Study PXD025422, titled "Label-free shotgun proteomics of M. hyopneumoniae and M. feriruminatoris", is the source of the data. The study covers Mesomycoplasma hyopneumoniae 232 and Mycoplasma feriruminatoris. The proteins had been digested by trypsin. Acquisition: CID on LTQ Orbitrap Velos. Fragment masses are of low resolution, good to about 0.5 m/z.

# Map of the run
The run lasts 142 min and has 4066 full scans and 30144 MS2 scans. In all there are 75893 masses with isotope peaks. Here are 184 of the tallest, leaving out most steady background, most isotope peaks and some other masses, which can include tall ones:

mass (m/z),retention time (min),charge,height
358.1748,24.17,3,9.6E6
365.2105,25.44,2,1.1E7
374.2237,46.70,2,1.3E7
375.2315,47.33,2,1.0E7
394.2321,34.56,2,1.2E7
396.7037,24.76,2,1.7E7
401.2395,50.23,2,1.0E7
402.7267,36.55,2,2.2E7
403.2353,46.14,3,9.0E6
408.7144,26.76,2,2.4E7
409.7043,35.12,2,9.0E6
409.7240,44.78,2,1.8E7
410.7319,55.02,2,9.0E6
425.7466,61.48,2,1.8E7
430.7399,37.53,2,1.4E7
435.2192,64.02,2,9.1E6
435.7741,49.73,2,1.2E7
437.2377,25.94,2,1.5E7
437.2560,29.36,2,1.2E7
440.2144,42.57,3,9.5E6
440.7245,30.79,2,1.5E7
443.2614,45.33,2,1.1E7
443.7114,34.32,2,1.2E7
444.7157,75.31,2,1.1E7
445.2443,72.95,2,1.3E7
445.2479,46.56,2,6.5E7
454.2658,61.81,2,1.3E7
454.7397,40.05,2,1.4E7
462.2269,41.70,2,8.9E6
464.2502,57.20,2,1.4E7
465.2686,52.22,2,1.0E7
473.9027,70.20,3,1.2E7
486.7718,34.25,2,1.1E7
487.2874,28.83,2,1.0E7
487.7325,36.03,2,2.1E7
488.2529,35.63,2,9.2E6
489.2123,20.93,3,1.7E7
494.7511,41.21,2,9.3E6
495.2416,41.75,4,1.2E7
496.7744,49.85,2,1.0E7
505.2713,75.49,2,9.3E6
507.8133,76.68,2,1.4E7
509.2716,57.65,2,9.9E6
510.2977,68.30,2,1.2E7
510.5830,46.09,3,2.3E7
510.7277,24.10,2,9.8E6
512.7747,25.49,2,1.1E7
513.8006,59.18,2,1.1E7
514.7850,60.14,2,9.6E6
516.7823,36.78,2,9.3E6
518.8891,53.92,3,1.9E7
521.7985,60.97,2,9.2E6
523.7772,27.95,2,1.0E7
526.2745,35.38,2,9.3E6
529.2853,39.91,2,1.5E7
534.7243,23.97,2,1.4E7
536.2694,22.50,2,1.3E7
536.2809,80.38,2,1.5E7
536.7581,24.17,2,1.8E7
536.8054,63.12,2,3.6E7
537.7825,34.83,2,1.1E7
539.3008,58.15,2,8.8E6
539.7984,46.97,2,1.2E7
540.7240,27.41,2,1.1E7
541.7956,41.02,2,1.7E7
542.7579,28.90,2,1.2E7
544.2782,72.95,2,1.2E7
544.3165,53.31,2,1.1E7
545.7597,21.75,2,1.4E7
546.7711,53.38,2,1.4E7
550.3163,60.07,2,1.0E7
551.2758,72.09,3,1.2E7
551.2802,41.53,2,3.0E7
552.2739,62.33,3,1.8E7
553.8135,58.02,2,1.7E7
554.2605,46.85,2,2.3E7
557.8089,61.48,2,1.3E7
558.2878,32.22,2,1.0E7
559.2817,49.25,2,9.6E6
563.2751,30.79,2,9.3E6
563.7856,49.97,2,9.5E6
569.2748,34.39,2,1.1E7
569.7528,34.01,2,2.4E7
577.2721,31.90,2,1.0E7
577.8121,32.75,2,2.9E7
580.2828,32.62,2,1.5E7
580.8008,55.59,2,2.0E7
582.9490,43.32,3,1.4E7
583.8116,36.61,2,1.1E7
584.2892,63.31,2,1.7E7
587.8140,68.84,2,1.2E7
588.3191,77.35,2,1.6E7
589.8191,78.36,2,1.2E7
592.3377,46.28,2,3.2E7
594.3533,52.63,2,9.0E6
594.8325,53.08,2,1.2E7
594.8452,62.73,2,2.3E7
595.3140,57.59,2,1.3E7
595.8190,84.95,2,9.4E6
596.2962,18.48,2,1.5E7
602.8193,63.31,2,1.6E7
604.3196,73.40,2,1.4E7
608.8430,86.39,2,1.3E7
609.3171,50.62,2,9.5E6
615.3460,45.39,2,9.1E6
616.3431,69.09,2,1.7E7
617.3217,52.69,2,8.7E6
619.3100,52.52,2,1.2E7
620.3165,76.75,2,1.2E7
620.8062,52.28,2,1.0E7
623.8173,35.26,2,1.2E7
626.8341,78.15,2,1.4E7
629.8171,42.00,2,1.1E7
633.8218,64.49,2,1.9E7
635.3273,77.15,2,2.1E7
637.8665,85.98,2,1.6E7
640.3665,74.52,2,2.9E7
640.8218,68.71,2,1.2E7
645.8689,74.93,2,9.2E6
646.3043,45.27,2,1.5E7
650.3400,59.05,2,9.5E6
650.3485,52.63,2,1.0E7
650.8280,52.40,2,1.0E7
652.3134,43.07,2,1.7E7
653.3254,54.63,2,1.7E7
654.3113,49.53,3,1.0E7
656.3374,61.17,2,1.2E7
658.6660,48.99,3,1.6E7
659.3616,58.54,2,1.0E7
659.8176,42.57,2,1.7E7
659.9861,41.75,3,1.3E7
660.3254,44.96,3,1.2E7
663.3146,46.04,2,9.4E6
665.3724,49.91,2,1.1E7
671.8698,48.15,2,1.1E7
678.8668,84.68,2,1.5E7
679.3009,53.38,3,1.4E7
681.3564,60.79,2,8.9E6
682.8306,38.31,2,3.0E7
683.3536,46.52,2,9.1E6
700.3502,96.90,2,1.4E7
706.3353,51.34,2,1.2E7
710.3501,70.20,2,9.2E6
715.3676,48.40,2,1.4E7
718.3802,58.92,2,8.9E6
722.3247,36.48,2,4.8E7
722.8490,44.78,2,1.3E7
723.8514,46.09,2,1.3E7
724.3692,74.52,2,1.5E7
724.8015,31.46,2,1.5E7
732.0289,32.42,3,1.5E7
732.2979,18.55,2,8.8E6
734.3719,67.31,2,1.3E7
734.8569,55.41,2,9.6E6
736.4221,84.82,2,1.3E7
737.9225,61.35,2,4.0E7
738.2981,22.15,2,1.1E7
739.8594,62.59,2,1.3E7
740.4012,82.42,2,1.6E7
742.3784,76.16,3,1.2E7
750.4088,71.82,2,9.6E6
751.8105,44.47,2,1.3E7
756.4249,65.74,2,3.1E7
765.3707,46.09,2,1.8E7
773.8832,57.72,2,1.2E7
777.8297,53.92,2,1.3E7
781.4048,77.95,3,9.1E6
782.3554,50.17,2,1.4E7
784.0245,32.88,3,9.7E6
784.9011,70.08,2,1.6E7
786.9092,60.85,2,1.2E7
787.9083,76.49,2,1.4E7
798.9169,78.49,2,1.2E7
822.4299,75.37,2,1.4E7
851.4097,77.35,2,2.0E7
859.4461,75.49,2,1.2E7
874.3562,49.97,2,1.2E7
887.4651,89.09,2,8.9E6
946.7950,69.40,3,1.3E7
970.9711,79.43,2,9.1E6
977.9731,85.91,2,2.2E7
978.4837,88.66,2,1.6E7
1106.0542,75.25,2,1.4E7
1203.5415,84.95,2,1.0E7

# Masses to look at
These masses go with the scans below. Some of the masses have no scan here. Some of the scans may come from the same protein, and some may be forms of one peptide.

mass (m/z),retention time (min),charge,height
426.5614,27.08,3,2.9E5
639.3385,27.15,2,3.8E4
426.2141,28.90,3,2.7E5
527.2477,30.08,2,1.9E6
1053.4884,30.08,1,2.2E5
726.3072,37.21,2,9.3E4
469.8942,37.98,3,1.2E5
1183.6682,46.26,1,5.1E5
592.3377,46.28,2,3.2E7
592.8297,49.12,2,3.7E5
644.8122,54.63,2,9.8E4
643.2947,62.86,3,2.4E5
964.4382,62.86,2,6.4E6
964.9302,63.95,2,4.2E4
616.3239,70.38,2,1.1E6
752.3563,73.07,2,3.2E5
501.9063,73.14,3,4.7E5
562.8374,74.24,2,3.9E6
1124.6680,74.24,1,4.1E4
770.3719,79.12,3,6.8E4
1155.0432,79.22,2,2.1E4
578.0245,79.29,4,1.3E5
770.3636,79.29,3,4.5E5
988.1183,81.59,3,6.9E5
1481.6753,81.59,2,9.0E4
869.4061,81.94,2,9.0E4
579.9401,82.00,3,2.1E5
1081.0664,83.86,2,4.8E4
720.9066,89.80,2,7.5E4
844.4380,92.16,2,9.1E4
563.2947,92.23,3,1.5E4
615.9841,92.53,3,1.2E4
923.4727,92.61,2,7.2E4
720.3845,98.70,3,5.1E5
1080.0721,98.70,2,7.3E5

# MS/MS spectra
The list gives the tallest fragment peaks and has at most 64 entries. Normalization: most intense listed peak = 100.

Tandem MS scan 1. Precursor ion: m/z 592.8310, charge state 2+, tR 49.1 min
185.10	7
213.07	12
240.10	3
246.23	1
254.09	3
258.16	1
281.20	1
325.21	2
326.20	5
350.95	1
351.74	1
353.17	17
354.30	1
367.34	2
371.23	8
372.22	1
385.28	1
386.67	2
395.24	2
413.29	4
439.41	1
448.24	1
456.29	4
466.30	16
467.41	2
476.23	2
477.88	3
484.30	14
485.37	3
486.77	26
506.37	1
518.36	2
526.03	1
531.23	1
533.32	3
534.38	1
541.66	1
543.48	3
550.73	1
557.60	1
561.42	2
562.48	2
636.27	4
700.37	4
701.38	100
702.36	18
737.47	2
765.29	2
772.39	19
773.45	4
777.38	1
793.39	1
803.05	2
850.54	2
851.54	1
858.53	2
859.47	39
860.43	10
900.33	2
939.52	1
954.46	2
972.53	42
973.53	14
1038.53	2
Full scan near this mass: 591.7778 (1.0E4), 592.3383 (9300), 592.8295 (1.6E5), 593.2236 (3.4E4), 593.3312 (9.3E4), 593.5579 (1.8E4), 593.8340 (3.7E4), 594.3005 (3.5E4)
Best hit: VIISAPAGN(deam)DVK [highly likely, 95%]
From: Glyceraldehyde-3-phosphate dehydrogenase (gap, Q602B4, Mesomycoplasma hyopneumoniae)
Assignments:
y5 533.32
y7 701.38
y8 772.39
y8++ 386.67
y9 859.47
y10 972.53
y10++ 486.77
y11++ 543.48
b2 213.07
b3 326.20
b4 413.29
b5 484.30
y10-H2O++ 477.88
b4-H2O 395.24
b5-H2O 466.30
a2 185.10
a5 456.29
b5-H2O isotope 467.41
b5 isotope 485.37
y5 isotope 534.38
y7 isotope 702.36
y8 isotope 773.45
y9 isotope 860.43
y10 isotope 973.53

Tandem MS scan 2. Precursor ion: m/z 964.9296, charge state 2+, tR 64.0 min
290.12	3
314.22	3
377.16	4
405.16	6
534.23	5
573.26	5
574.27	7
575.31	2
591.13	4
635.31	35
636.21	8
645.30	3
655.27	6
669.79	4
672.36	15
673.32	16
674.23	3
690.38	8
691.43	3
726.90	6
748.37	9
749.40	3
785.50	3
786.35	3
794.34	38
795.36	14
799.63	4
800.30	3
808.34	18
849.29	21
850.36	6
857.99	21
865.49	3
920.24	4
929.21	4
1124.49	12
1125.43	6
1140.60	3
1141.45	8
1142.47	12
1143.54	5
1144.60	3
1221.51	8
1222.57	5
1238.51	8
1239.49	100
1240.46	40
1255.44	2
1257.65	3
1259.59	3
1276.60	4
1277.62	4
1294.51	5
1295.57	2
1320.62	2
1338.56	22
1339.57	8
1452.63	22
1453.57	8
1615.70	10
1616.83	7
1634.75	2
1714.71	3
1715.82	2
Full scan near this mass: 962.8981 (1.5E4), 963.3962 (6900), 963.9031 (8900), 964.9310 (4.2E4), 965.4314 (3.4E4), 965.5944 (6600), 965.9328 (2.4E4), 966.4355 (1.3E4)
Best hit: TIVYNVN(deam)C(cam)DTITEDDR [more likely than not, 80%]
From: Glyceraldehyde-3-phosphate dehydrogenase (gap, Q602B4, Mesomycoplasma hyopneumoniae), if the peptide is right
Assignments:
y2 290.12
y3 405.16
y4 534.23
y5 635.31
y6 748.37
y7 849.29
y9 1124.49
y10 1239.49
y11 1338.56
y11++ 669.79
y12 1452.63
y12++ 726.90
y13 1615.70
y13++ 808.34
y14 1714.71
y14++ 857.99
b3 314.22
b6 690.38
b11 1294.51
y10-H2O 1221.51
y11-H2O 1320.62
b5-H2O 573.26
b5-NH3 574.27
b6-H2O 672.36
b6-NH3 673.32
b11-H2O 1276.60
b5-NH3 isotope 575.31
y5 isotope 636.21
b6-NH3 isotope 674.23
b6 isotope 691.43
y6 isotope 749.40
y7 isotope 850.36
y9 isotope 1125.43
y10 isotope 1240.46
b11 isotope 1295.57
y11 isotope 1339.57
y12 isotope 1453.57
y13 isotope 1616.83
y14 isotope 1715.82

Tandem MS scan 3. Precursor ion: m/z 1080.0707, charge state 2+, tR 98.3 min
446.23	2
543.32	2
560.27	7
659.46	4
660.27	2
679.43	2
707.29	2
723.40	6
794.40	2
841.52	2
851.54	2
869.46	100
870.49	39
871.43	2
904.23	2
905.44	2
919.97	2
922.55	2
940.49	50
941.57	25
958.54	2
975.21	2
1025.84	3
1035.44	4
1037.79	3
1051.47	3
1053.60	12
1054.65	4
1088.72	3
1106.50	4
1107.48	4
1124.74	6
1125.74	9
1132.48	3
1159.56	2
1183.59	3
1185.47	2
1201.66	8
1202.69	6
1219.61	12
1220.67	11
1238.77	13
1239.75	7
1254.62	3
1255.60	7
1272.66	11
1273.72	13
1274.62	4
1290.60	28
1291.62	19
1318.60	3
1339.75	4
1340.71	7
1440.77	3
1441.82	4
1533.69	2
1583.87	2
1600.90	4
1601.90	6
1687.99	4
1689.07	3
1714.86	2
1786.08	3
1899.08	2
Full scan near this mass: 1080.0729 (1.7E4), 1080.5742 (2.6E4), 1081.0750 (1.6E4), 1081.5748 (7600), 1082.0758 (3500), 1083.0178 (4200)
Best hit: ILSSASC(cam)TTNALAPLVNALDK [almost certain, 99%]
From: Glyceraldehyde-3-phosphate dehydrogenase (gap, Q602B4, Mesomycoplasma hyopneumoniae)
Assignments:
y4 446.23
y5 560.27
y6 659.46
y8 869.46
y9 940.49
y10 1053.60
y11 1124.74
y12 1238.77
y13 1339.75
y14 1440.77
y15 1600.90
y16 1687.99
b10 1035.44
b11 1106.50
b12 1219.61
b13 1290.60
y5-NH3 543.32
y8-H2O 851.54
y9-H2O 922.55
y15-NH3 1583.87
b12-H2O 1201.66
b13-H2O 1272.66
b13-NH3 1273.72
y6 isotope 660.27
y8 isotope 870.49
y9 isotope 941.57
y10 isotope 1054.65
y12 isotope 1239.75
b13-NH3 isotope 1274.62
b13 isotope 1291.62
y16 isotope 1689.07

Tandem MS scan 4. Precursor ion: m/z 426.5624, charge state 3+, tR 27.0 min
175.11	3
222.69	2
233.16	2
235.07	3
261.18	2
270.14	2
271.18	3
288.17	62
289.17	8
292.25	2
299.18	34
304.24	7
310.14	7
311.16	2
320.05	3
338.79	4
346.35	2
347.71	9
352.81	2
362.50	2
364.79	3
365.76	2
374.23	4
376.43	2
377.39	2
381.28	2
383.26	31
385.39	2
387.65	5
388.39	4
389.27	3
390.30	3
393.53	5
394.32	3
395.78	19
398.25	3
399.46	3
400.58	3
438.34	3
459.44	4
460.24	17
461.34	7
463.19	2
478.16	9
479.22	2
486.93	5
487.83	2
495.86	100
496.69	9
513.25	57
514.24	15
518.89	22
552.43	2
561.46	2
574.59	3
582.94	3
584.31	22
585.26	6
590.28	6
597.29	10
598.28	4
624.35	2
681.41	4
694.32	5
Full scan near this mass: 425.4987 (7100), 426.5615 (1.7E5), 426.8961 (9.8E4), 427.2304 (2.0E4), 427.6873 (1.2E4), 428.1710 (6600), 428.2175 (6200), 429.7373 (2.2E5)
Best hit: RLQDAPHGDLR [almost certain, 99%]
From: Glyceraldehyde-3-phosphate dehydrogenase (gap, Q602B4, Mesomycoplasma hyopneumoniae)
Assignments:
y1 175.11
y2 288.17
y4 460.24
y5 597.29
y5++ 299.18
y6 694.32
y6++ 347.71
y7++ 383.26
b3 398.25
b4 513.25
b5 584.31
b6 681.41
b8++ 438.34
b9++ 495.86
y2-NH3 271.18
y4 isotope 461.34
b4 isotope 514.24
b5 isotope 585.26
y5 isotope 598.28

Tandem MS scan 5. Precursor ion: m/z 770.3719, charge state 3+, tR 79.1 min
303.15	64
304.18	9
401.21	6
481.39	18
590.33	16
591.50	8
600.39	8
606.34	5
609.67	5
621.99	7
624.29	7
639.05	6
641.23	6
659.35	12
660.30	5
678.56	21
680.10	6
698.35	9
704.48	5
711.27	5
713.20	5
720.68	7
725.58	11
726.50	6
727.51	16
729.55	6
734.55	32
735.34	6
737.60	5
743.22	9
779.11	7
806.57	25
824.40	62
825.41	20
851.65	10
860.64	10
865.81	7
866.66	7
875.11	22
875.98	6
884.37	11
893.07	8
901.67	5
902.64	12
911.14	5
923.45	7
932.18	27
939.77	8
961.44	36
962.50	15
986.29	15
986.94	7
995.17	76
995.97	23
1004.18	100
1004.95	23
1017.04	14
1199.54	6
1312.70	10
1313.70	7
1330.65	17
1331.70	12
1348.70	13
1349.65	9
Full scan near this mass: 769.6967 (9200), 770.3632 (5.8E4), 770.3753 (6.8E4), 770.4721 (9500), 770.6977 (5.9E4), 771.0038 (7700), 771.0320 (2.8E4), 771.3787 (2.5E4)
Best hit: EFGINHGFMTTIHAYTADQR [highly likely, 90%]
From: Glyceraldehyde-3-phosphate dehydrogenase (gap, Q602B4, Mesomycoplasma hyopneumoniae)
Assignments:
y2 303.15
y5 590.33
y7 824.40
y8 961.44
y8++ 481.39
y11++ 639.05
y12++ 704.48
y14++ 806.57
y15++ 875.11
y16++ 932.18
y17+++ 659.35
y18++ 1017.04
y18+++ 678.56
b6 698.35
b12 1348.70
b13++ 743.22
b14++ 779.11
b15++ 860.64
b16++ 911.14
b18++ 1004.18
y3-NH3 401.21
b8-H2O 884.37
b12-H2O 1330.65
b13-H2O++ 734.55
b15-H2O++ 851.65
b18-H2O++ 995.17
y5 isotope 591.50
y7 isotope 825.41
y8 isotope 962.50
b12-H2O isotope 1331.70
b12 isotope 1349.65

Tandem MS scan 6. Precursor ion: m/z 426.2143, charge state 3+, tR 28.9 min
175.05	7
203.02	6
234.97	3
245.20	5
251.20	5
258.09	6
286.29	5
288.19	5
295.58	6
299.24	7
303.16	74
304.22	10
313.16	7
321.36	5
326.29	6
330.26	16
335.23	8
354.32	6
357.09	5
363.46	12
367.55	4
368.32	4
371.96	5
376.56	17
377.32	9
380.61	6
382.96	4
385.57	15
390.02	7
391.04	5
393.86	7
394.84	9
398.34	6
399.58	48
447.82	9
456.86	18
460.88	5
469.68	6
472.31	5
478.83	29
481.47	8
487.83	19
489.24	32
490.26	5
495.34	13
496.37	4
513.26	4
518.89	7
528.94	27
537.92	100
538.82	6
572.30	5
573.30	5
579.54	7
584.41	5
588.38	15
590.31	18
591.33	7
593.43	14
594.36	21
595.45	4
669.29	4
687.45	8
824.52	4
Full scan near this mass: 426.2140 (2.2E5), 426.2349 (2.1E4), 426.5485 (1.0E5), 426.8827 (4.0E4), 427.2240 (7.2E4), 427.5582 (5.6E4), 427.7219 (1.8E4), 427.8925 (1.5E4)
Compared with scan 5, the neutral mass is about 1032.47 Da lighter. The peaks in common include scan 5's y2, y5 and y7. Moved by the same mass, divided by the ion's charge: scan 5's b16++ to 394.84 (b7++ here), b18++ to 487.83 (b9++ here).
Best hit: TTIHAYTADQR [almost certain, 99%]
From: Glyceraldehyde-3-phosphate dehydrogenase (gap, Q602B4, Mesomycoplasma hyopneumoniae)
Assignments:
y2 303.16
y4 489.24
y5 590.31
y7 824.52
y9++ 537.92
y10++ 588.38
b2 203.02
b6 687.45
b7++ 394.84
b9++ 487.83
y9-H2O++ 528.94
b9-H2O++ 478.83
a3 288.19
y4 isotope 490.26
y5 isotope 591.33

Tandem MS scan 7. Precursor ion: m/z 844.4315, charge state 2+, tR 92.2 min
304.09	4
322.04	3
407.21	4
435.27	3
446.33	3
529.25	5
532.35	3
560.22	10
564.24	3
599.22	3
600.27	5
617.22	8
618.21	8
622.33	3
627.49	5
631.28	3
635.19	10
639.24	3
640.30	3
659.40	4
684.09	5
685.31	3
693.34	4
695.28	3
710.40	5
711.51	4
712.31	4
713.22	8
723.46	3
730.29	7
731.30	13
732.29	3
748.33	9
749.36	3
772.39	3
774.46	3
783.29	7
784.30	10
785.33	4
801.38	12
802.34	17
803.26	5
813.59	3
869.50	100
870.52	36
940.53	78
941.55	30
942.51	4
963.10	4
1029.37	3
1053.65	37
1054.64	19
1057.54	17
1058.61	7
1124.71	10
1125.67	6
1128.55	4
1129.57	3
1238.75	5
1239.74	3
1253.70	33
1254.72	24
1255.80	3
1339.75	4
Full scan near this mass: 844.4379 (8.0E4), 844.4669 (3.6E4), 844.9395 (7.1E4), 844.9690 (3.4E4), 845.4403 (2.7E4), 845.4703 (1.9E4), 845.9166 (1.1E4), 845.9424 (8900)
Relative to scan 3, the neutral mass is about 471.28 Da lighter. Shared peaks include that scan's y5, y6, y8, y9, y10, y11, y12 and y13. Moved by the same mass: scan 3's b10 to 564.24 (b5 here), b11 to 635.19 (b6 here), b12 to 748.33 (b7 here).
Best hit: SC(cam)TTNALAPLVNALDK [highly likely, 90%]
From: Glyceraldehyde-3-phosphate dehydrogenase (gap, Q602B4, Mesomycoplasma hyopneumoniae)
Assignments:
y4 446.33
y5 560.22
y6 659.40
y7 772.39
y8 869.50
y8++ 435.27
y9 940.53
y10 1053.65
y11 1124.71
y12 1238.75
y13 1339.75
b5 564.24
b6 635.19
b7 748.33
b10 1029.37
b11 1128.55
b6-H2O 617.22
b7-H2O 730.29
b7-NH3 731.30
b8-H2O 801.38
b8-NH3 802.34
b7-NH3 isotope 732.29
b7 isotope 749.36
b8-NH3 isotope 803.26
y8 isotope 870.52
y9 isotope 941.55
y10 isotope 1054.64
y11 isotope 1125.67
b11 isotope 1129.57
y12 isotope 1239.74

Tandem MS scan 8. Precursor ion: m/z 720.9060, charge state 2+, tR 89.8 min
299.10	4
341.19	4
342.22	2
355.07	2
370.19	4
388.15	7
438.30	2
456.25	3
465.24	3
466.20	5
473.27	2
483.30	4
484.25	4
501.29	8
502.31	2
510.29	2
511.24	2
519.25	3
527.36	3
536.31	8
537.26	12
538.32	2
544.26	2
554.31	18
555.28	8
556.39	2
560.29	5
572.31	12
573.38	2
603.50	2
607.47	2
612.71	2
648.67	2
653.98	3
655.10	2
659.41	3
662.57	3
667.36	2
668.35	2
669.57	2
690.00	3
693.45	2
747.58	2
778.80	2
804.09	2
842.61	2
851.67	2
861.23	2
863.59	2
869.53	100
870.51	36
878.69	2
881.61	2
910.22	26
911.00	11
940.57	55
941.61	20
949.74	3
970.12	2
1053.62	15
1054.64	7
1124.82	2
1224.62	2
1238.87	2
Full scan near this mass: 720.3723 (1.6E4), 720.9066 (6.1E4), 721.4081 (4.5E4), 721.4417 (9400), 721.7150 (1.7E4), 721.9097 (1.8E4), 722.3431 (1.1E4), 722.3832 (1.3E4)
Compared with scan 7, this peptide measures about 247.05 Da lighter. Shared peaks include scan 7's y5, y6, y8, y9, y10 and y11. Shifted by that mass: scan 7's b6 to 388.15 (b4 here), b7 to 501.29 (b5 here).
Best hit: TTNALAPLVNALDK [almost certain, 99%]
From: Glyceraldehyde-3-phosphate dehydrogenase (gap, Q602B4, Mesomycoplasma hyopneumoniae)
Assignments:
y5 560.29
y6 659.41
y8 869.53
y9 940.57
y10 1053.62
y10++ 527.36
y11 1124.82
b4 388.15
b5 501.29
b6 572.31
b3-H2O 299.10
b4-H2O 370.19
b5-H2O 483.30
b6-H2O 554.31
a6 544.26
b5 isotope 502.31
b6 isotope 573.38
y8 isotope 870.51
y9 isotope 941.61
y10 isotope 1054.64

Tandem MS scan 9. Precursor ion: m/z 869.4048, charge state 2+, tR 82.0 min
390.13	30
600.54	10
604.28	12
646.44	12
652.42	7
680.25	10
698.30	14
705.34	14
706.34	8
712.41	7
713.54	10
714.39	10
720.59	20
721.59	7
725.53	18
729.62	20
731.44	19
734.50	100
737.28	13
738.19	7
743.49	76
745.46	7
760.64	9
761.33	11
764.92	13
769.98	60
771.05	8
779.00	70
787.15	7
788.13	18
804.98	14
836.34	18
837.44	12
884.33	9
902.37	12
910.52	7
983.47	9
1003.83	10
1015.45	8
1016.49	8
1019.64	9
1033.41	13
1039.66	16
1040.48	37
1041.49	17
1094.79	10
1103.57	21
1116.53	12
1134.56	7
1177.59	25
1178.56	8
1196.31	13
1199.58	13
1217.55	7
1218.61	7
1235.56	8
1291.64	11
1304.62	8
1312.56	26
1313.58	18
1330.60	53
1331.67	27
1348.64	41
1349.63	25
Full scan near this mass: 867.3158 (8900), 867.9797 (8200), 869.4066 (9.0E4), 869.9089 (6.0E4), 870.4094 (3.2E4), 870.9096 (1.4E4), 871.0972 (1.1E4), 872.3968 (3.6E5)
Against scan 5, the neutral mass is about 571.30 Da lighter. The peaks in common include scan 5's b6, b12, b13++ and b14++. Shifted by that mass, divided by the ion's charge: scan 5's y8 to 390.13 (y3 here), y16++ to 646.44 (y11++ here), y18++ to 731.44 (y13++ here).
Best hit: EFGINHGFMTTIHAY [almost certain, 99%]
From: Glyceraldehyde-3-phosphate dehydrogenase (gap, Q602B4, Mesomycoplasma hyopneumoniae)
Assignments:
y3 390.13
y5 604.28
y6 705.34
y7 836.34
y8 983.47
y9 1040.48
y10 1177.59
y11 1291.64
y11++ 646.44
y13++ 731.44
y14++ 804.98
b6 698.30
b8 902.37
b9 1033.41
b10 1134.56
b11 1235.56
b12 1348.64
b13++ 743.49
b14++ 779.00
b6-H2O 680.25
b7-H2O 737.28
b8-H2O 884.33
b9-H2O 1015.45
b10-H2O 1116.53
b11-H2O 1217.55
b11-NH3 1218.61
b12-H2O 1330.60
b13-H2O++ 734.50
b14-H2O++ 769.98
y6 isotope 706.34
b7-H2O isotope 738.19
y7 isotope 837.44
y9 isotope 1041.49
y10 isotope 1178.56
b12-H2O isotope 1331.67
b12 isotope 1349.63

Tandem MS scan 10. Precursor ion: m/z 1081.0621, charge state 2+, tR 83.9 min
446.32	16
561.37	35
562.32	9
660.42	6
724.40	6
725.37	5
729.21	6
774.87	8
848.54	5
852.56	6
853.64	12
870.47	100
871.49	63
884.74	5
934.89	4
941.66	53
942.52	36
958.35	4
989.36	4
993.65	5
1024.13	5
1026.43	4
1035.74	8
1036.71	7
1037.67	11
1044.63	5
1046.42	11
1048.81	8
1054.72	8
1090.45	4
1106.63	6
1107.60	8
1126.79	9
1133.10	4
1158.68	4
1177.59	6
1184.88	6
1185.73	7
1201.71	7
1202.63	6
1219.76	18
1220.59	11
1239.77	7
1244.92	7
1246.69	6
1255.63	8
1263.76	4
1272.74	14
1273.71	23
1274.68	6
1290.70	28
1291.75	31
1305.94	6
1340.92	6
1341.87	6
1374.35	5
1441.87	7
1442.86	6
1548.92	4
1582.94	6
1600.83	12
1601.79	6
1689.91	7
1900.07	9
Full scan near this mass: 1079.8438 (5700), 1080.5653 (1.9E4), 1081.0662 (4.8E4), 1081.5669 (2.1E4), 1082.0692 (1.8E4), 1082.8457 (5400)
Best hit: ILSSASC(cam)TTNALAPLVN(deam)ALDK picked at isotope +1 [highly likely, 85%]
From: Glyceraldehyde-3-phosphate dehydrogenase (gap, Q602B4, Mesomycoplasma hyopneumoniae)
Assignments:
y4 446.32
y5 561.37
y6 660.42
y8 870.47
y9 941.66
y10 1054.72
y12 1239.77
y13 1340.92
y14 1441.87
y20++ 1024.13
b10 1035.74
b11 1106.63
b12 1219.76
b13 1290.70
y8-H2O 852.56
y8-NH3 853.64
y10-NH3 1037.67
b12-H2O 1201.71
b13-H2O 1272.74
b13-NH3 1273.71
b16-NH3 1582.94
y5 isotope 562.32
y8 isotope 871.49
y9 isotope 942.52
b12 isotope 1220.59
b13-NH3 isotope 1274.68
y13 isotope 1341.87
y14 isotope 1442.86

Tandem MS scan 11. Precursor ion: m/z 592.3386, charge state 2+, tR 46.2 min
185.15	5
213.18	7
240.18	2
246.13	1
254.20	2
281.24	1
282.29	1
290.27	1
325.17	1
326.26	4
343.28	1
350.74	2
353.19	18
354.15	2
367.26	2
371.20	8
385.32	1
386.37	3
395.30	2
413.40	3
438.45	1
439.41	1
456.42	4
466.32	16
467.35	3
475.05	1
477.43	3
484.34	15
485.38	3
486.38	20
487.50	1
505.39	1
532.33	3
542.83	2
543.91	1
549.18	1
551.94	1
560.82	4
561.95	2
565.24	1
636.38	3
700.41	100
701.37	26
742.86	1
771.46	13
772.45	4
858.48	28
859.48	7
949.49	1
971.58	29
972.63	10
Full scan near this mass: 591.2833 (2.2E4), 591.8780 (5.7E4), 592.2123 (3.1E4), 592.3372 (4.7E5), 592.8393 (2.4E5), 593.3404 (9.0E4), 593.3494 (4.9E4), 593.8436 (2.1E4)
Compared with scan 1, this peptide measures about 0.98 Da lighter. Shared peaks include scan 1's b2, b3, b4, b5, y8++ and y10++.
Best hit: VIISAPAGNDVK [almost certain, 99%]
From: Glyceraldehyde-3-phosphate dehydrogenase (gap, Q602B4, Mesomycoplasma hyopneumoniae)
Assignments:
y5 532.33
y7 700.41
y8 771.46
y8++ 386.37
y9 858.48
y10 971.58
y10++ 486.38
b2 213.18
b3 326.26
b4 413.40
b5 484.34
y10-H2O++ 477.43
b4-H2O 395.30
b5-H2O 466.32
a2 185.15
a5 456.42
b5 isotope 485.38
y7 isotope 701.37
y8 isotope 772.45
y9 isotope 859.48
y10 isotope 972.63

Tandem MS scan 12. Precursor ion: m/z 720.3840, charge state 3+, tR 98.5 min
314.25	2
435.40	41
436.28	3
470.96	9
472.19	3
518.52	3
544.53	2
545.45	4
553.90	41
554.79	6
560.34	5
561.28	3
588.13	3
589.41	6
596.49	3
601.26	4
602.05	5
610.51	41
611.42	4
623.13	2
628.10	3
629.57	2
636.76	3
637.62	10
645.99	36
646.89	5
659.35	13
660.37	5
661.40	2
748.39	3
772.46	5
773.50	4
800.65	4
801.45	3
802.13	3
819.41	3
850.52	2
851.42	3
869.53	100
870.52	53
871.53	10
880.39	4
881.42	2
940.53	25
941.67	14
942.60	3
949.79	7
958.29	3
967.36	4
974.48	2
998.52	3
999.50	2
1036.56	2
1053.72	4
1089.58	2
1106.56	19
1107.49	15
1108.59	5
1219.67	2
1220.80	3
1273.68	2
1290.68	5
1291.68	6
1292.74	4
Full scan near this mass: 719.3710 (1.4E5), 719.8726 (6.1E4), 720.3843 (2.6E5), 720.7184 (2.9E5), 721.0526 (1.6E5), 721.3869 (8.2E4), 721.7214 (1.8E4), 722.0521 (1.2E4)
Same neutral mass as scan 3, in a different charge state and at about the same time. Shared peaks include that scan's b11, b12, b13, y5, y6, y8, y9 and y10.
Best hit: ILSSASC(cam)TTNALAPLVNALDK [almost certain, 99%]
From: Glyceraldehyde-3-phosphate dehydrogenase (gap, Q602B4, Mesomycoplasma hyopneumoniae)
Assignments:
y5 560.34
y6 659.35
y7 772.46
y8 869.53
y8++ 435.40
y9 940.53
y9++ 470.96
y10 1053.72
b3 314.25
b11 1106.56
b11++ 553.90
b12 1219.67
b12++ 610.51
b13 1290.68
b13++ 645.99
y6 isotope 660.37
y8 isotope 870.52
y9 isotope 941.67
b11 isotope 1107.49

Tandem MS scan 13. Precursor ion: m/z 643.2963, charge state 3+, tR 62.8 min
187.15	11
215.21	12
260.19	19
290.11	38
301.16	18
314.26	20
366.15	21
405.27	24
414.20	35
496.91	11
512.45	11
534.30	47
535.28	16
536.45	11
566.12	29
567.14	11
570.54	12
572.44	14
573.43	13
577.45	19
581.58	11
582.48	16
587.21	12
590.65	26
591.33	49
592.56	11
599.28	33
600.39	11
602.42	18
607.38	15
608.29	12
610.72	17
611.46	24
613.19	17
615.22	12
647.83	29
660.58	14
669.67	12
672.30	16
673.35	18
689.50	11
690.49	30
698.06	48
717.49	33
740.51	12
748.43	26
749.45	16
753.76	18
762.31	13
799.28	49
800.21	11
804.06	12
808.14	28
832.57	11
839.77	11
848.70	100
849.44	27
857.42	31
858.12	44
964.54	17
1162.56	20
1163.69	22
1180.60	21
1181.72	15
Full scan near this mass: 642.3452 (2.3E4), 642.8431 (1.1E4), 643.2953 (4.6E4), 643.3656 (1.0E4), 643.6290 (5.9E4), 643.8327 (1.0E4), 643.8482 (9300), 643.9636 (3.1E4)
Best hit: TIVYNVNC(cam)DTITEDDR [almost certain, 99%]
From: Glyceraldehyde-3-phosphate dehydrogenase (gap, Q602B4, Mesomycoplasma hyopneumoniae)
Assignments:
y2 290.11
y3 405.27
y4 534.30
y6 748.43
y7 849.44
y11++ 669.67
y13++ 808.14
y14++ 857.42
b2 215.21
b3 314.26
b5 591.33
b6 690.49
b10 1180.60
b12++ 698.06
y12-H2O++ 717.49
b10-H2O 1162.56
a2 187.15
b8 or y8 964.54
y4 isotope 535.28
y6 isotope 749.45
b10 isotope 1181.72

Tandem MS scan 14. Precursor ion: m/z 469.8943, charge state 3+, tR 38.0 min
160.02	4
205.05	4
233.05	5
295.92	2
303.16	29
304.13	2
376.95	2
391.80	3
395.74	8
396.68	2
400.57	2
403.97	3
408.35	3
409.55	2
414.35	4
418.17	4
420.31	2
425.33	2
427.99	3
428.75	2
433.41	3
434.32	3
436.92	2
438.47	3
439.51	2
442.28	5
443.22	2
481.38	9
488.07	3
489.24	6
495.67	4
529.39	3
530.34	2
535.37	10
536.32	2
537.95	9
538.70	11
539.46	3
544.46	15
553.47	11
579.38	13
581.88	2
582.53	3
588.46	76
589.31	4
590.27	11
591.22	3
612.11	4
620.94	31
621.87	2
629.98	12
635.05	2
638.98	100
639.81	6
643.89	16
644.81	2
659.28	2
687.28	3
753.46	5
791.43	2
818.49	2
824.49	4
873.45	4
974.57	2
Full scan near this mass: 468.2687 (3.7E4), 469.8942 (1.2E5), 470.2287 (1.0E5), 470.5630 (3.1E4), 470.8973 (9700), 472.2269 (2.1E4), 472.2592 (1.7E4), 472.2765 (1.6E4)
Relative to scan 6, the neutral mass is about 131.04 Da heavier. Recurring here: scan 6's y2, y4, y5, y7, y9++ and y10++. Shifted by that mass, divided by the ion's charge: scan 6's b6 to 818.49 (b7 here), b9++ to 553.47 (b10++ here).
Best hit: MTTIHAYTADQR [almost certain, 99%]
From: Glyceraldehyde-3-phosphate dehydrogenase (gap, Q602B4, Mesomycoplasma hyopneumoniae)
Assignments:
y2 303.16
y3 418.17
y4 489.24
y5 590.27
y6 753.46
y7 824.49
y8++ 481.38
y9++ 537.95
y10++ 588.46
y11++ 638.98
b2 233.05
b7 818.49
b10++ 553.47
y10-H2O++ 579.38
y11-H2O++ 629.98
b10-H2O++ 544.46
a2 205.05
y5 isotope 591.22

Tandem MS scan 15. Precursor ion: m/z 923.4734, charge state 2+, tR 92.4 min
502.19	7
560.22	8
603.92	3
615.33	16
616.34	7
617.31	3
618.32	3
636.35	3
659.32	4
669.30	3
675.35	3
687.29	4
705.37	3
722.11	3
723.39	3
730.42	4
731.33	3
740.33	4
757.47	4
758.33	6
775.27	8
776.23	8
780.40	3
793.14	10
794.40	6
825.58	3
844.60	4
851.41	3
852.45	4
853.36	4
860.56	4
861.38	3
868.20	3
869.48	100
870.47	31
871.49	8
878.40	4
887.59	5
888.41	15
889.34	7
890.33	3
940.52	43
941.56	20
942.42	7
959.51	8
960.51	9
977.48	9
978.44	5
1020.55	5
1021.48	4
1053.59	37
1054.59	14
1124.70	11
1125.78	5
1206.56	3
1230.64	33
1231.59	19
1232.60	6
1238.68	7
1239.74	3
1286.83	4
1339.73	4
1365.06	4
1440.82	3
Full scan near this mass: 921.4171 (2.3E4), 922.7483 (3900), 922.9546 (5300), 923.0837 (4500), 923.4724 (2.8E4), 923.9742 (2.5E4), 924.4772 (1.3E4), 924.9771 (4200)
Against scan 7, this peptide measures about 158.08 Da heavier. The peaks in common include scan 7's y5, y6, y8, y9, y10, y11, y12 and y13. Moved by the same mass: that scan's b6 to 793.14 (b8 here).
Best hit: SASC(cam)TTNALAPLVNALDK [almost certain, 99%]
From: Glyceraldehyde-3-phosphate dehydrogenase (gap, Q602B4, Mesomycoplasma hyopneumoniae)
Assignments:
y5 560.22
y6 659.32
y8 869.48
y9 940.52
y10 1053.59
y11 1124.70
y12 1238.68
y13 1339.73
y14 1440.82
b8 793.14
b10 977.48
y8-H2O 851.41
y8-NH3 852.45
b7-NH3 705.37
b8-H2O 775.27
b8-NH3 776.23
b9-H2O 888.41
b10-NH3 960.51
a9 878.40
y8 isotope 870.47
y9 isotope 941.56
b10 isotope 978.44
y10 isotope 1054.59
y11 isotope 1125.78
y12 isotope 1239.74

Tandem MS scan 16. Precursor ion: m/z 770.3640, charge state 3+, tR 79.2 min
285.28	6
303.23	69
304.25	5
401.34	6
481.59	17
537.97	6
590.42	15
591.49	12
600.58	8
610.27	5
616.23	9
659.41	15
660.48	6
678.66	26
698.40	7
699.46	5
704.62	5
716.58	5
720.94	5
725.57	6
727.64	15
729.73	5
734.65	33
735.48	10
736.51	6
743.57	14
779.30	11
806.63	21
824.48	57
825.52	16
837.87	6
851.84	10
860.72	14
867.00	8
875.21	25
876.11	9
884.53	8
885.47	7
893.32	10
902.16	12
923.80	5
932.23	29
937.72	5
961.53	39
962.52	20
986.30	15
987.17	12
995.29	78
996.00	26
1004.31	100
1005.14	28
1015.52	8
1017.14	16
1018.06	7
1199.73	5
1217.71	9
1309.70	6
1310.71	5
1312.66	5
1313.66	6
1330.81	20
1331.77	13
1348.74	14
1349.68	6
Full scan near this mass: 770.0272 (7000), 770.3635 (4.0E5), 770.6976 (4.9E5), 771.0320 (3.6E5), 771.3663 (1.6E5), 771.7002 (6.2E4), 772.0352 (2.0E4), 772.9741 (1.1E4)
Same precursor as scan 5 and at about the same time. Shared peaks include that scan's y8++, y12++, y14++, y15++, y16++, y17+++, y18++ and y18+++.
Best hit: EFGINHGFMTTIHAYTADQR [almost certain, 99%]
From: Glyceraldehyde-3-phosphate dehydrogenase (gap, Q602B4, Mesomycoplasma hyopneumoniae)
Assignments:
y2 303.23
y5 590.42
y7 824.48
y8 961.53
y8++ 481.59
y12++ 704.62
y14++ 806.63
y15++ 875.21
y16++ 932.23
y17+++ 659.41
y18++ 1017.14
y18+++ 678.66
y19+++ 727.64
b6 698.40
b12 1348.74
b13++ 743.57
b14++ 779.30
b15++ 860.72
b18++ 1004.31
y2-H2O 285.28
y3-NH3 401.34
b8-H2O 884.53
b9-H2O 1015.52
b13-H2O++ 734.65
b16-H2O++ 902.16
b18-H2O++ 995.29
y7 isotope 825.52
y8 isotope 962.52
b12 isotope 1349.68

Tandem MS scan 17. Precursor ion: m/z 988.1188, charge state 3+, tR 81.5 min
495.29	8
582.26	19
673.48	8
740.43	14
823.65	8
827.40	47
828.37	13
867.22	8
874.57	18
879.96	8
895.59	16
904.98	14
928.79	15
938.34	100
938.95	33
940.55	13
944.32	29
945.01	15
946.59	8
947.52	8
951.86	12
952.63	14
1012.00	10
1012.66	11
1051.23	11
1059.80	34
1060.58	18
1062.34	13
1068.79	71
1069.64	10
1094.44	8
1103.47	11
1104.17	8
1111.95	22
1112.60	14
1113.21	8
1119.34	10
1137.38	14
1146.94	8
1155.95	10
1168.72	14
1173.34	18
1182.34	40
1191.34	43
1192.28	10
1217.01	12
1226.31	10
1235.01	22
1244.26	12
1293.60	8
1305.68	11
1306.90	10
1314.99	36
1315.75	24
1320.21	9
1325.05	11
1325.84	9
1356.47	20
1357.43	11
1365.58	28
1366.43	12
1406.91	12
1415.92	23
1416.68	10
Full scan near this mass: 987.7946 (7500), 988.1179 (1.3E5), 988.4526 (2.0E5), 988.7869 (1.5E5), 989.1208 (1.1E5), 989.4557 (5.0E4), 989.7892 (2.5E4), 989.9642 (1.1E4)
Best hit: TIVYNVNC(cam)DTITEDDRILSSASC(cam)TTN [highly likely, 90%]
From: Glyceraldehyde-3-phosphate dehydrogenase (gap, Q602B4, Mesomycoplasma hyopneumoniae)
Assignments:
y4 495.29
y5 582.26
y7 740.43
y8 827.40
y9 940.55
y20++ 1137.38
y23++ 1325.05
b11 1293.60
b17++ 1012.00
b18++ 1068.79
b19++ 1111.95
b20++ 1155.95
b21++ 1191.34
b23++ 1314.99
b25++ 1415.92
b6-NH3 673.48
b18-H2O++ 1059.80
b21-H2O++ 1182.34
b24++ or y24-H2O++ 1365.58
y8 isotope 828.37

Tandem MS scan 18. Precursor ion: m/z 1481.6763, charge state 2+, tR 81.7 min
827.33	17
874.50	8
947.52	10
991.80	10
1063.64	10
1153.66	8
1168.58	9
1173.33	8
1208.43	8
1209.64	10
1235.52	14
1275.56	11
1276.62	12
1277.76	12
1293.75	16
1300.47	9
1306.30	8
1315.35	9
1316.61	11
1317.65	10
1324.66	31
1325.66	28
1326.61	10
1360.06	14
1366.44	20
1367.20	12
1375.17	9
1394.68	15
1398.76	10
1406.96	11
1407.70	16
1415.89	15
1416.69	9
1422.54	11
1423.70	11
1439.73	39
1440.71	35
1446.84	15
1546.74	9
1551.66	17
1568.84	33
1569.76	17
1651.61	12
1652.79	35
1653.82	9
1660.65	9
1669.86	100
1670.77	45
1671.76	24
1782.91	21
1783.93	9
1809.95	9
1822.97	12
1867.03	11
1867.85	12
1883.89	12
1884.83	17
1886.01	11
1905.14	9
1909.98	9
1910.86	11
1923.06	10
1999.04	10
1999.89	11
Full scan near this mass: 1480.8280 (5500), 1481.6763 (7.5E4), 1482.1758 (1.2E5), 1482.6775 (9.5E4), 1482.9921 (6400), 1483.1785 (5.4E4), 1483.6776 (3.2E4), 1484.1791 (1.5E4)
Relative to scan 13, the neutral mass is about 1034.47 Da heavier. Moved by the same mass: that scan's y2 to 1324.66 (y12 here), y3 to 1439.73 (y13 here), y4 to 1568.84 (y14 here), y6 to 1782.91 (y16 here), y7 to 1883.89 (y17 here).
Best hit: TIVYNVNC(cam)DTITEDDRILSSASC(cam)TTN [highly likely, 90%]
From: Glyceraldehyde-3-phosphate dehydrogenase (gap, Q602B4, Mesomycoplasma hyopneumoniae)
Assignments:
y8 827.33
y11 1209.64
y12 1324.66
y13 1439.73
y14 1568.84
y15 1669.86
y16 1782.91
y17 1883.89
y18 1999.04
b11 1293.75
b12 1394.68
b16 1909.98
y15-NH3 1652.79
b8-NH3 947.52
b11-H2O 1275.56
b11-NH3 1276.62
b11-NH3 isotope 1277.76
y12 isotope 1325.66
y13 isotope 1440.71
y14 isotope 1569.76
y15-NH3 isotope 1653.82
y15 isotope 1670.77
y16 isotope 1783.93
b16 isotope 1910.86
y18 isotope 1999.89

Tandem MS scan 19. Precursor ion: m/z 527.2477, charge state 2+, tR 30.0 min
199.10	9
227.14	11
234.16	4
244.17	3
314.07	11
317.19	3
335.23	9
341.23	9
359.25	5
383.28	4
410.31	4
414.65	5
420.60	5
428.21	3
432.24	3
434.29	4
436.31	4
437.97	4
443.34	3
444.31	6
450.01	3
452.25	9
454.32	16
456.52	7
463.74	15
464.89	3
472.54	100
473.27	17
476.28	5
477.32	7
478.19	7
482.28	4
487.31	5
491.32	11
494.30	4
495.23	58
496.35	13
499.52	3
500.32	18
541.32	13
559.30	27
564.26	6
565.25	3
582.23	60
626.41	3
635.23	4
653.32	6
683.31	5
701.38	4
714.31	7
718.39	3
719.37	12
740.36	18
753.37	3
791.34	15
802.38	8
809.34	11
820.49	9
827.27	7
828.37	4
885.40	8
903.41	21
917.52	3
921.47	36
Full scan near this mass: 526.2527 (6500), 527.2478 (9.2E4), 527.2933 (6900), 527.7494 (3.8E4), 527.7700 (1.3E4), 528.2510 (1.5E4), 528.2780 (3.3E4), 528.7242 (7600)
Against scan 3, this peptide measures about 1105.65 Da lighter. Shifted by that mass: that scan's y13 to 234.16 (y2 here), y14 to 335.23 (y3 here), y15 to 495.23 (y4 here), y16 to 582.23 (y5 here).
Best hit: ILSSASC(cam)TTN [almost certain, 99%]
From: Glyceraldehyde-3-phosphate dehydrogenase (gap, Q602B4, Mesomycoplasma hyopneumoniae)
Assignments:
y2 234.16
y3 335.23
y4 495.23
y5 582.23
y6 653.32
y7 740.36
y8 827.27
b2 227.14
b6 559.30
b7 719.37
b8 820.49
b9 921.47
y3-H2O 317.19
y4-NH3 478.19
y5-H2O 564.26
y6-H2O 635.23
y8-H2O 809.34
b4-H2O 383.28
b5-H2O 454.32
b6-H2O 541.32
b7-H2O 701.38
b8-H2O 802.38
b9-H2O 903.41
a2 199.10
a5 444.31
y4 isotope 496.35
y8 isotope 828.37

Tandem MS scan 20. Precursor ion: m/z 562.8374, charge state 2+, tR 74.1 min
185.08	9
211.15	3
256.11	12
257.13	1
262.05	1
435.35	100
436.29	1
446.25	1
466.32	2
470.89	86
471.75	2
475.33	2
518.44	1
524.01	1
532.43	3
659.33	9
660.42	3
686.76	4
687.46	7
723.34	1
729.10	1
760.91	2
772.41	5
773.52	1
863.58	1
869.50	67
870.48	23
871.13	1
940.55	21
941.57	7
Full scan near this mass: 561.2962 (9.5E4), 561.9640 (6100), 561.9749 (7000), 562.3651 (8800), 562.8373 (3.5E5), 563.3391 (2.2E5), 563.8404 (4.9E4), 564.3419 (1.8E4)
Against scan 8, this peptide measures about 316.14 Da lighter. Shared peaks include that scan's y6, y8 and y9. Shifted by that mass: that scan's b5 to 185.08 (b2 here), b6 to 256.11 (b3 here).
Best hit: ALAPLVNALDK [almost certain, 99%]
From: Glyceraldehyde-3-phosphate dehydrogenase (gap, Q602B4, Mesomycoplasma hyopneumoniae)
Assignments:
y4 446.25
y6 659.33
y7 772.41
y8 869.50
y8++ 435.35
y9 940.55
y9++ 470.89
b2 185.08
b3 256.11
b5 466.32
y6 isotope 660.42
y7 isotope 773.52
y8 isotope 870.48
y9 isotope 941.57

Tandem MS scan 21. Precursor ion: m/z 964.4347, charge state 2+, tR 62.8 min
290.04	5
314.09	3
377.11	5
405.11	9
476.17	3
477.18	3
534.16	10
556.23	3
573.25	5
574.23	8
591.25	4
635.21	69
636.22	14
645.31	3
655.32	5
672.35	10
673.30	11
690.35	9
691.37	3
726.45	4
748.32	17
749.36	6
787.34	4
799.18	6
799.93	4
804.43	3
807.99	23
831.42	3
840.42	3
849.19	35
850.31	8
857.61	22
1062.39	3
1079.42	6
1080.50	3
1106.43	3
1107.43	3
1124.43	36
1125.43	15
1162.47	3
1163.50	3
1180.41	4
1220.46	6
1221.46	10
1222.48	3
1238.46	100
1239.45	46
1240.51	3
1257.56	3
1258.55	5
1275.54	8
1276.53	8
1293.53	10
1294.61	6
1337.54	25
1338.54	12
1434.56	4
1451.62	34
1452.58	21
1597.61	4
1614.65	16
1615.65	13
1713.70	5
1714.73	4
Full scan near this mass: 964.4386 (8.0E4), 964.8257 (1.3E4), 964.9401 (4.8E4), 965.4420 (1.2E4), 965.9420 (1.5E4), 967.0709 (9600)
Same neutral mass as scan 13, at another charge and at about the same time. Recurring here: scan 13's b10, y2, y3, y4, y6, y7, y13++ and y14++.
Best hit: TIVYNVNC(cam)DTITEDDR [almost certain, 99%]
From: Glyceraldehyde-3-phosphate dehydrogenase (gap, Q602B4, Mesomycoplasma hyopneumoniae)
Assignments:
y2 290.04
y3 405.11
y4 534.16
y5 635.21
y6 748.32
y7 849.19
y9 1124.43
y10 1238.46
y11 1337.54
y12 1451.62
y12++ 726.45
y13 1614.65
y13++ 807.99
y14 1713.70
y14++ 857.61
b3 314.09
b5 591.25
b6 690.35
b7 804.43
b9 1079.42
b10 1180.41
b11 1293.53
y7-H2O 831.42
y9-H2O 1106.43
y9-NH3 1107.43
y10-H2O 1220.46
y10-NH3 1221.46
y12-NH3 1434.56
y13-NH3 1597.61
b5-H2O 573.25
b5-NH3 574.23
b6-H2O 672.35
b6-NH3 673.30
b7-NH3 787.34
b9-NH3 1062.39
b10-H2O 1162.47
b10-NH3 1163.50
b11-H2O 1275.54
y5 isotope 636.22
b6 isotope 691.37
y6 isotope 749.36
y7 isotope 850.31
b9 isotope 1080.50
y9 isotope 1125.43
y10-NH3 isotope 1222.48
y10 isotope 1239.45
b11 isotope 1294.61
y11 isotope 1338.54
y12 isotope 1452.58
y13 isotope 1615.65
y14 isotope 1714.73

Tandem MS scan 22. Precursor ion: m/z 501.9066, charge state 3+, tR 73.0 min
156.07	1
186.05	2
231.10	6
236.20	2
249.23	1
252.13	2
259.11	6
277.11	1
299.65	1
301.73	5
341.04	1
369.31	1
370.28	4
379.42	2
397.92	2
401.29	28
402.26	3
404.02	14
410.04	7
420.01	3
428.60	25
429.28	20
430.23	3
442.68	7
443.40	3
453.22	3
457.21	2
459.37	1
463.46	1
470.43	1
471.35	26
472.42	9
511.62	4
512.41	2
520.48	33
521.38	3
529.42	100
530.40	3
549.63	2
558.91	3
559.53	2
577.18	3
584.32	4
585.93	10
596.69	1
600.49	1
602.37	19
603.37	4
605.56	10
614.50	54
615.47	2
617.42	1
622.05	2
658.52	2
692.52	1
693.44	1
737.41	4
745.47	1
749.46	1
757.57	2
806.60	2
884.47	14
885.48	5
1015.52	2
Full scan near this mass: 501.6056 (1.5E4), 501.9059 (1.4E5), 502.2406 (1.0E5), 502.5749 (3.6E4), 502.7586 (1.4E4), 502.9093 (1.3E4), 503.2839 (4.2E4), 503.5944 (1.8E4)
Against scan 9, the neutral mass is about 234.10 Da lighter. Shifted by that mass, divided by the ion's charge: scan 9's y5 to 370.28 (y3 here), y6 to 471.35 (y4 here), y7 to 602.37 (y5 here), y9 to 806.60 (y7 here), y11++ to 529.42 (y9++ here).
Best hit: EFGINHGFMTTIH [almost certain, 99%]
From: Glyceraldehyde-3-phosphate dehydrogenase (gap, Q602B4, Mesomycoplasma hyopneumoniae)
Assignments:
y3 370.28
y4 471.35
y5 602.37
y5++ 301.73
y7 806.60
y7++ 404.02
y9++ 529.42
y10++ 585.93
y11++ 614.50
y11+++ 410.04
y5-H2O 584.32
y9-H2O++ 520.48
y11-H2O++ 605.56
b2-H2O 259.11
b4-H2O 429.28
b7-H2O 737.41
b8-H2O 884.47
b10-H2O++ 558.91
b4-H2O isotope 430.23
y5 isotope 603.37

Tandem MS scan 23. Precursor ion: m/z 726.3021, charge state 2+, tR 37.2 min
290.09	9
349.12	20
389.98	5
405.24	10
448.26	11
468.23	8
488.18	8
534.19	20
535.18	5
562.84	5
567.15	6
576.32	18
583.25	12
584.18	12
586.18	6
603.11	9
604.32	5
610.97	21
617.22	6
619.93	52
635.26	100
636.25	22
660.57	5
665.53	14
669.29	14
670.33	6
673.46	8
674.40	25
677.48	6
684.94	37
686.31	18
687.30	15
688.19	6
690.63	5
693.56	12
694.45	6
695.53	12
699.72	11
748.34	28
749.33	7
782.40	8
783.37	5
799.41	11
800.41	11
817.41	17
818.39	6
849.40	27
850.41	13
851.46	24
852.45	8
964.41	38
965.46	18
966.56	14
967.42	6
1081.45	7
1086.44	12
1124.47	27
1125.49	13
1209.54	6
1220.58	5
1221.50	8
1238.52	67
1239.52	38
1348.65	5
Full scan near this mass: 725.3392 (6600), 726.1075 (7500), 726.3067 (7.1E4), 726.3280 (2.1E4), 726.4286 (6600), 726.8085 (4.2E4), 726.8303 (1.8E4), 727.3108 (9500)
Against scan 21, this peptide measures about 476.27 Da lighter. Shared peaks include scan 21's y2, y3, y4, y5, y6, y7, y9 and y10. Shifted by that mass, divided by the ion's charge: that scan's b9 to 603.11 (b5 here), b11 to 817.41 (b7 here), y14++ to 619.93 (y10++ here).
Best hit: NVNC(cam)DTITEDDR [highly likely, 90%]
From: Glyceraldehyde-3-phosphate dehydrogenase (gap, Q602B4, Mesomycoplasma hyopneumoniae)
Assignments:
y2 290.09
y3 405.24
y4 534.19
y5 635.26
y6 748.34
y7 849.40
y8 964.41
y9 1124.47
y9++ 562.84
y10 1238.52
y10++ 619.93
y11++ 669.29
b4 488.18
b5 603.11
b7 817.41
y5-H2O 617.22
y10-H2O 1220.58
y10-NH3 1221.50
b5-NH3 586.18
b6-H2O 686.31
b7-H2O 799.41
y4 isotope 535.18
y5 isotope 636.25
y6 isotope 749.33
b7 isotope 818.39
y7 isotope 850.41
y8 isotope 965.46
y9 isotope 1125.49
y10 isotope 1239.52

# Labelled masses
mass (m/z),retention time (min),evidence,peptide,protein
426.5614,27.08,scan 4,RLQDAPHGDLR,gap
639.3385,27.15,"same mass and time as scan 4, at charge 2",RLQDAPHGDLR,gap
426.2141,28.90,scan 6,TTIHAYTADQR,gap
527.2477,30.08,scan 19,ILSSASC(cam)TTN,gap
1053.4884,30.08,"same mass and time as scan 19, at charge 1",ILSSASC(cam)TTN,gap
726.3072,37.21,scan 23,NVNC(cam)DTITEDDR,gap
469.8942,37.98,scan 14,MTTIHAYTADQR,gap
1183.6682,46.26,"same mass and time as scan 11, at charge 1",VIISAPAGNDVK,gap
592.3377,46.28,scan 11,VIISAPAGNDVK,gap
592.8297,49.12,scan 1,VIISAPAGN(deam)DVK,gap
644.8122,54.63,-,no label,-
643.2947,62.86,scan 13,TIVYNVNC(cam)DTITEDDR,gap
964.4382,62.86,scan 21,TIVYNVNC(cam)DTITEDDR,gap
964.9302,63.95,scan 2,TIVYNVN(deam)C(cam)DTITEDDR (uncertain),"gap, if the peptide is right"
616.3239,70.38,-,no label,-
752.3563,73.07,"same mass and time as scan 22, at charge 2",EFGINHGFMTTIH,gap
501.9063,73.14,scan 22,EFGINHGFMTTIH,gap
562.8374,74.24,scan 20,ALAPLVNALDK,gap
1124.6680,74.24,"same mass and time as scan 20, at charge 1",ALAPLVNALDK,gap
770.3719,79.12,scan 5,EFGINHGFMTTIHAYTADQR,gap
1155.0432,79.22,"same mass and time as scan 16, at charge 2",EFGINHGFMTTIHAYTADQR,gap
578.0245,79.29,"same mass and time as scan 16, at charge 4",EFGINHGFMTTIHAYTADQR,gap
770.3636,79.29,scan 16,EFGINHGFMTTIHAYTADQR,gap
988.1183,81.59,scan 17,TIVYNVNC(cam)DTITEDDRILSSASC(cam)TTN,gap
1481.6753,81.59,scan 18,TIVYNVNC(cam)DTITEDDRILSSASC(cam)TTN,gap
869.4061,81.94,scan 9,EFGINHGFMTTIHAY,gap
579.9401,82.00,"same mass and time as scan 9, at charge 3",EFGINHGFMTTIHAY,gap
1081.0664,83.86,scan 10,ILSSASC(cam)TTNALAPLVN(deam)ALDK picked at isotope +1,gap
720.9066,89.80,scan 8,TTNALAPLVNALDK,gap
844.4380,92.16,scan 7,SC(cam)TTNALAPLVNALDK,gap
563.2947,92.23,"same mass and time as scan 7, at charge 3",SC(cam)TTNALAPLVNALDK,gap
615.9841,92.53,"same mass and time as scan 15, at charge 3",SASC(cam)TTNALAPLVNALDK,gap
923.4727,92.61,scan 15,SASC(cam)TTNALAPLVNALDK,gap
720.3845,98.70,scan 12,ILSSASC(cam)TTNALAPLVNALDK,gap
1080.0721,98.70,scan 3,ILSSASC(cam)TTNALAPLVNALDK,gap

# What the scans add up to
- Scans 1, 3, 4, 5, 6, 7, 8, 9, 10, 11, 12, 13, 14, 15, 16, 17, 18, 19, 20, 21, 22 and 23: 16 peptides of Glyceraldehyde-3-phosphate dehydrogenase (gap, Q602B4, Mesomycoplasma hyopneumoniae). These scans cover residues 122-200 of its 336 residues. Scan 2 may belong here too.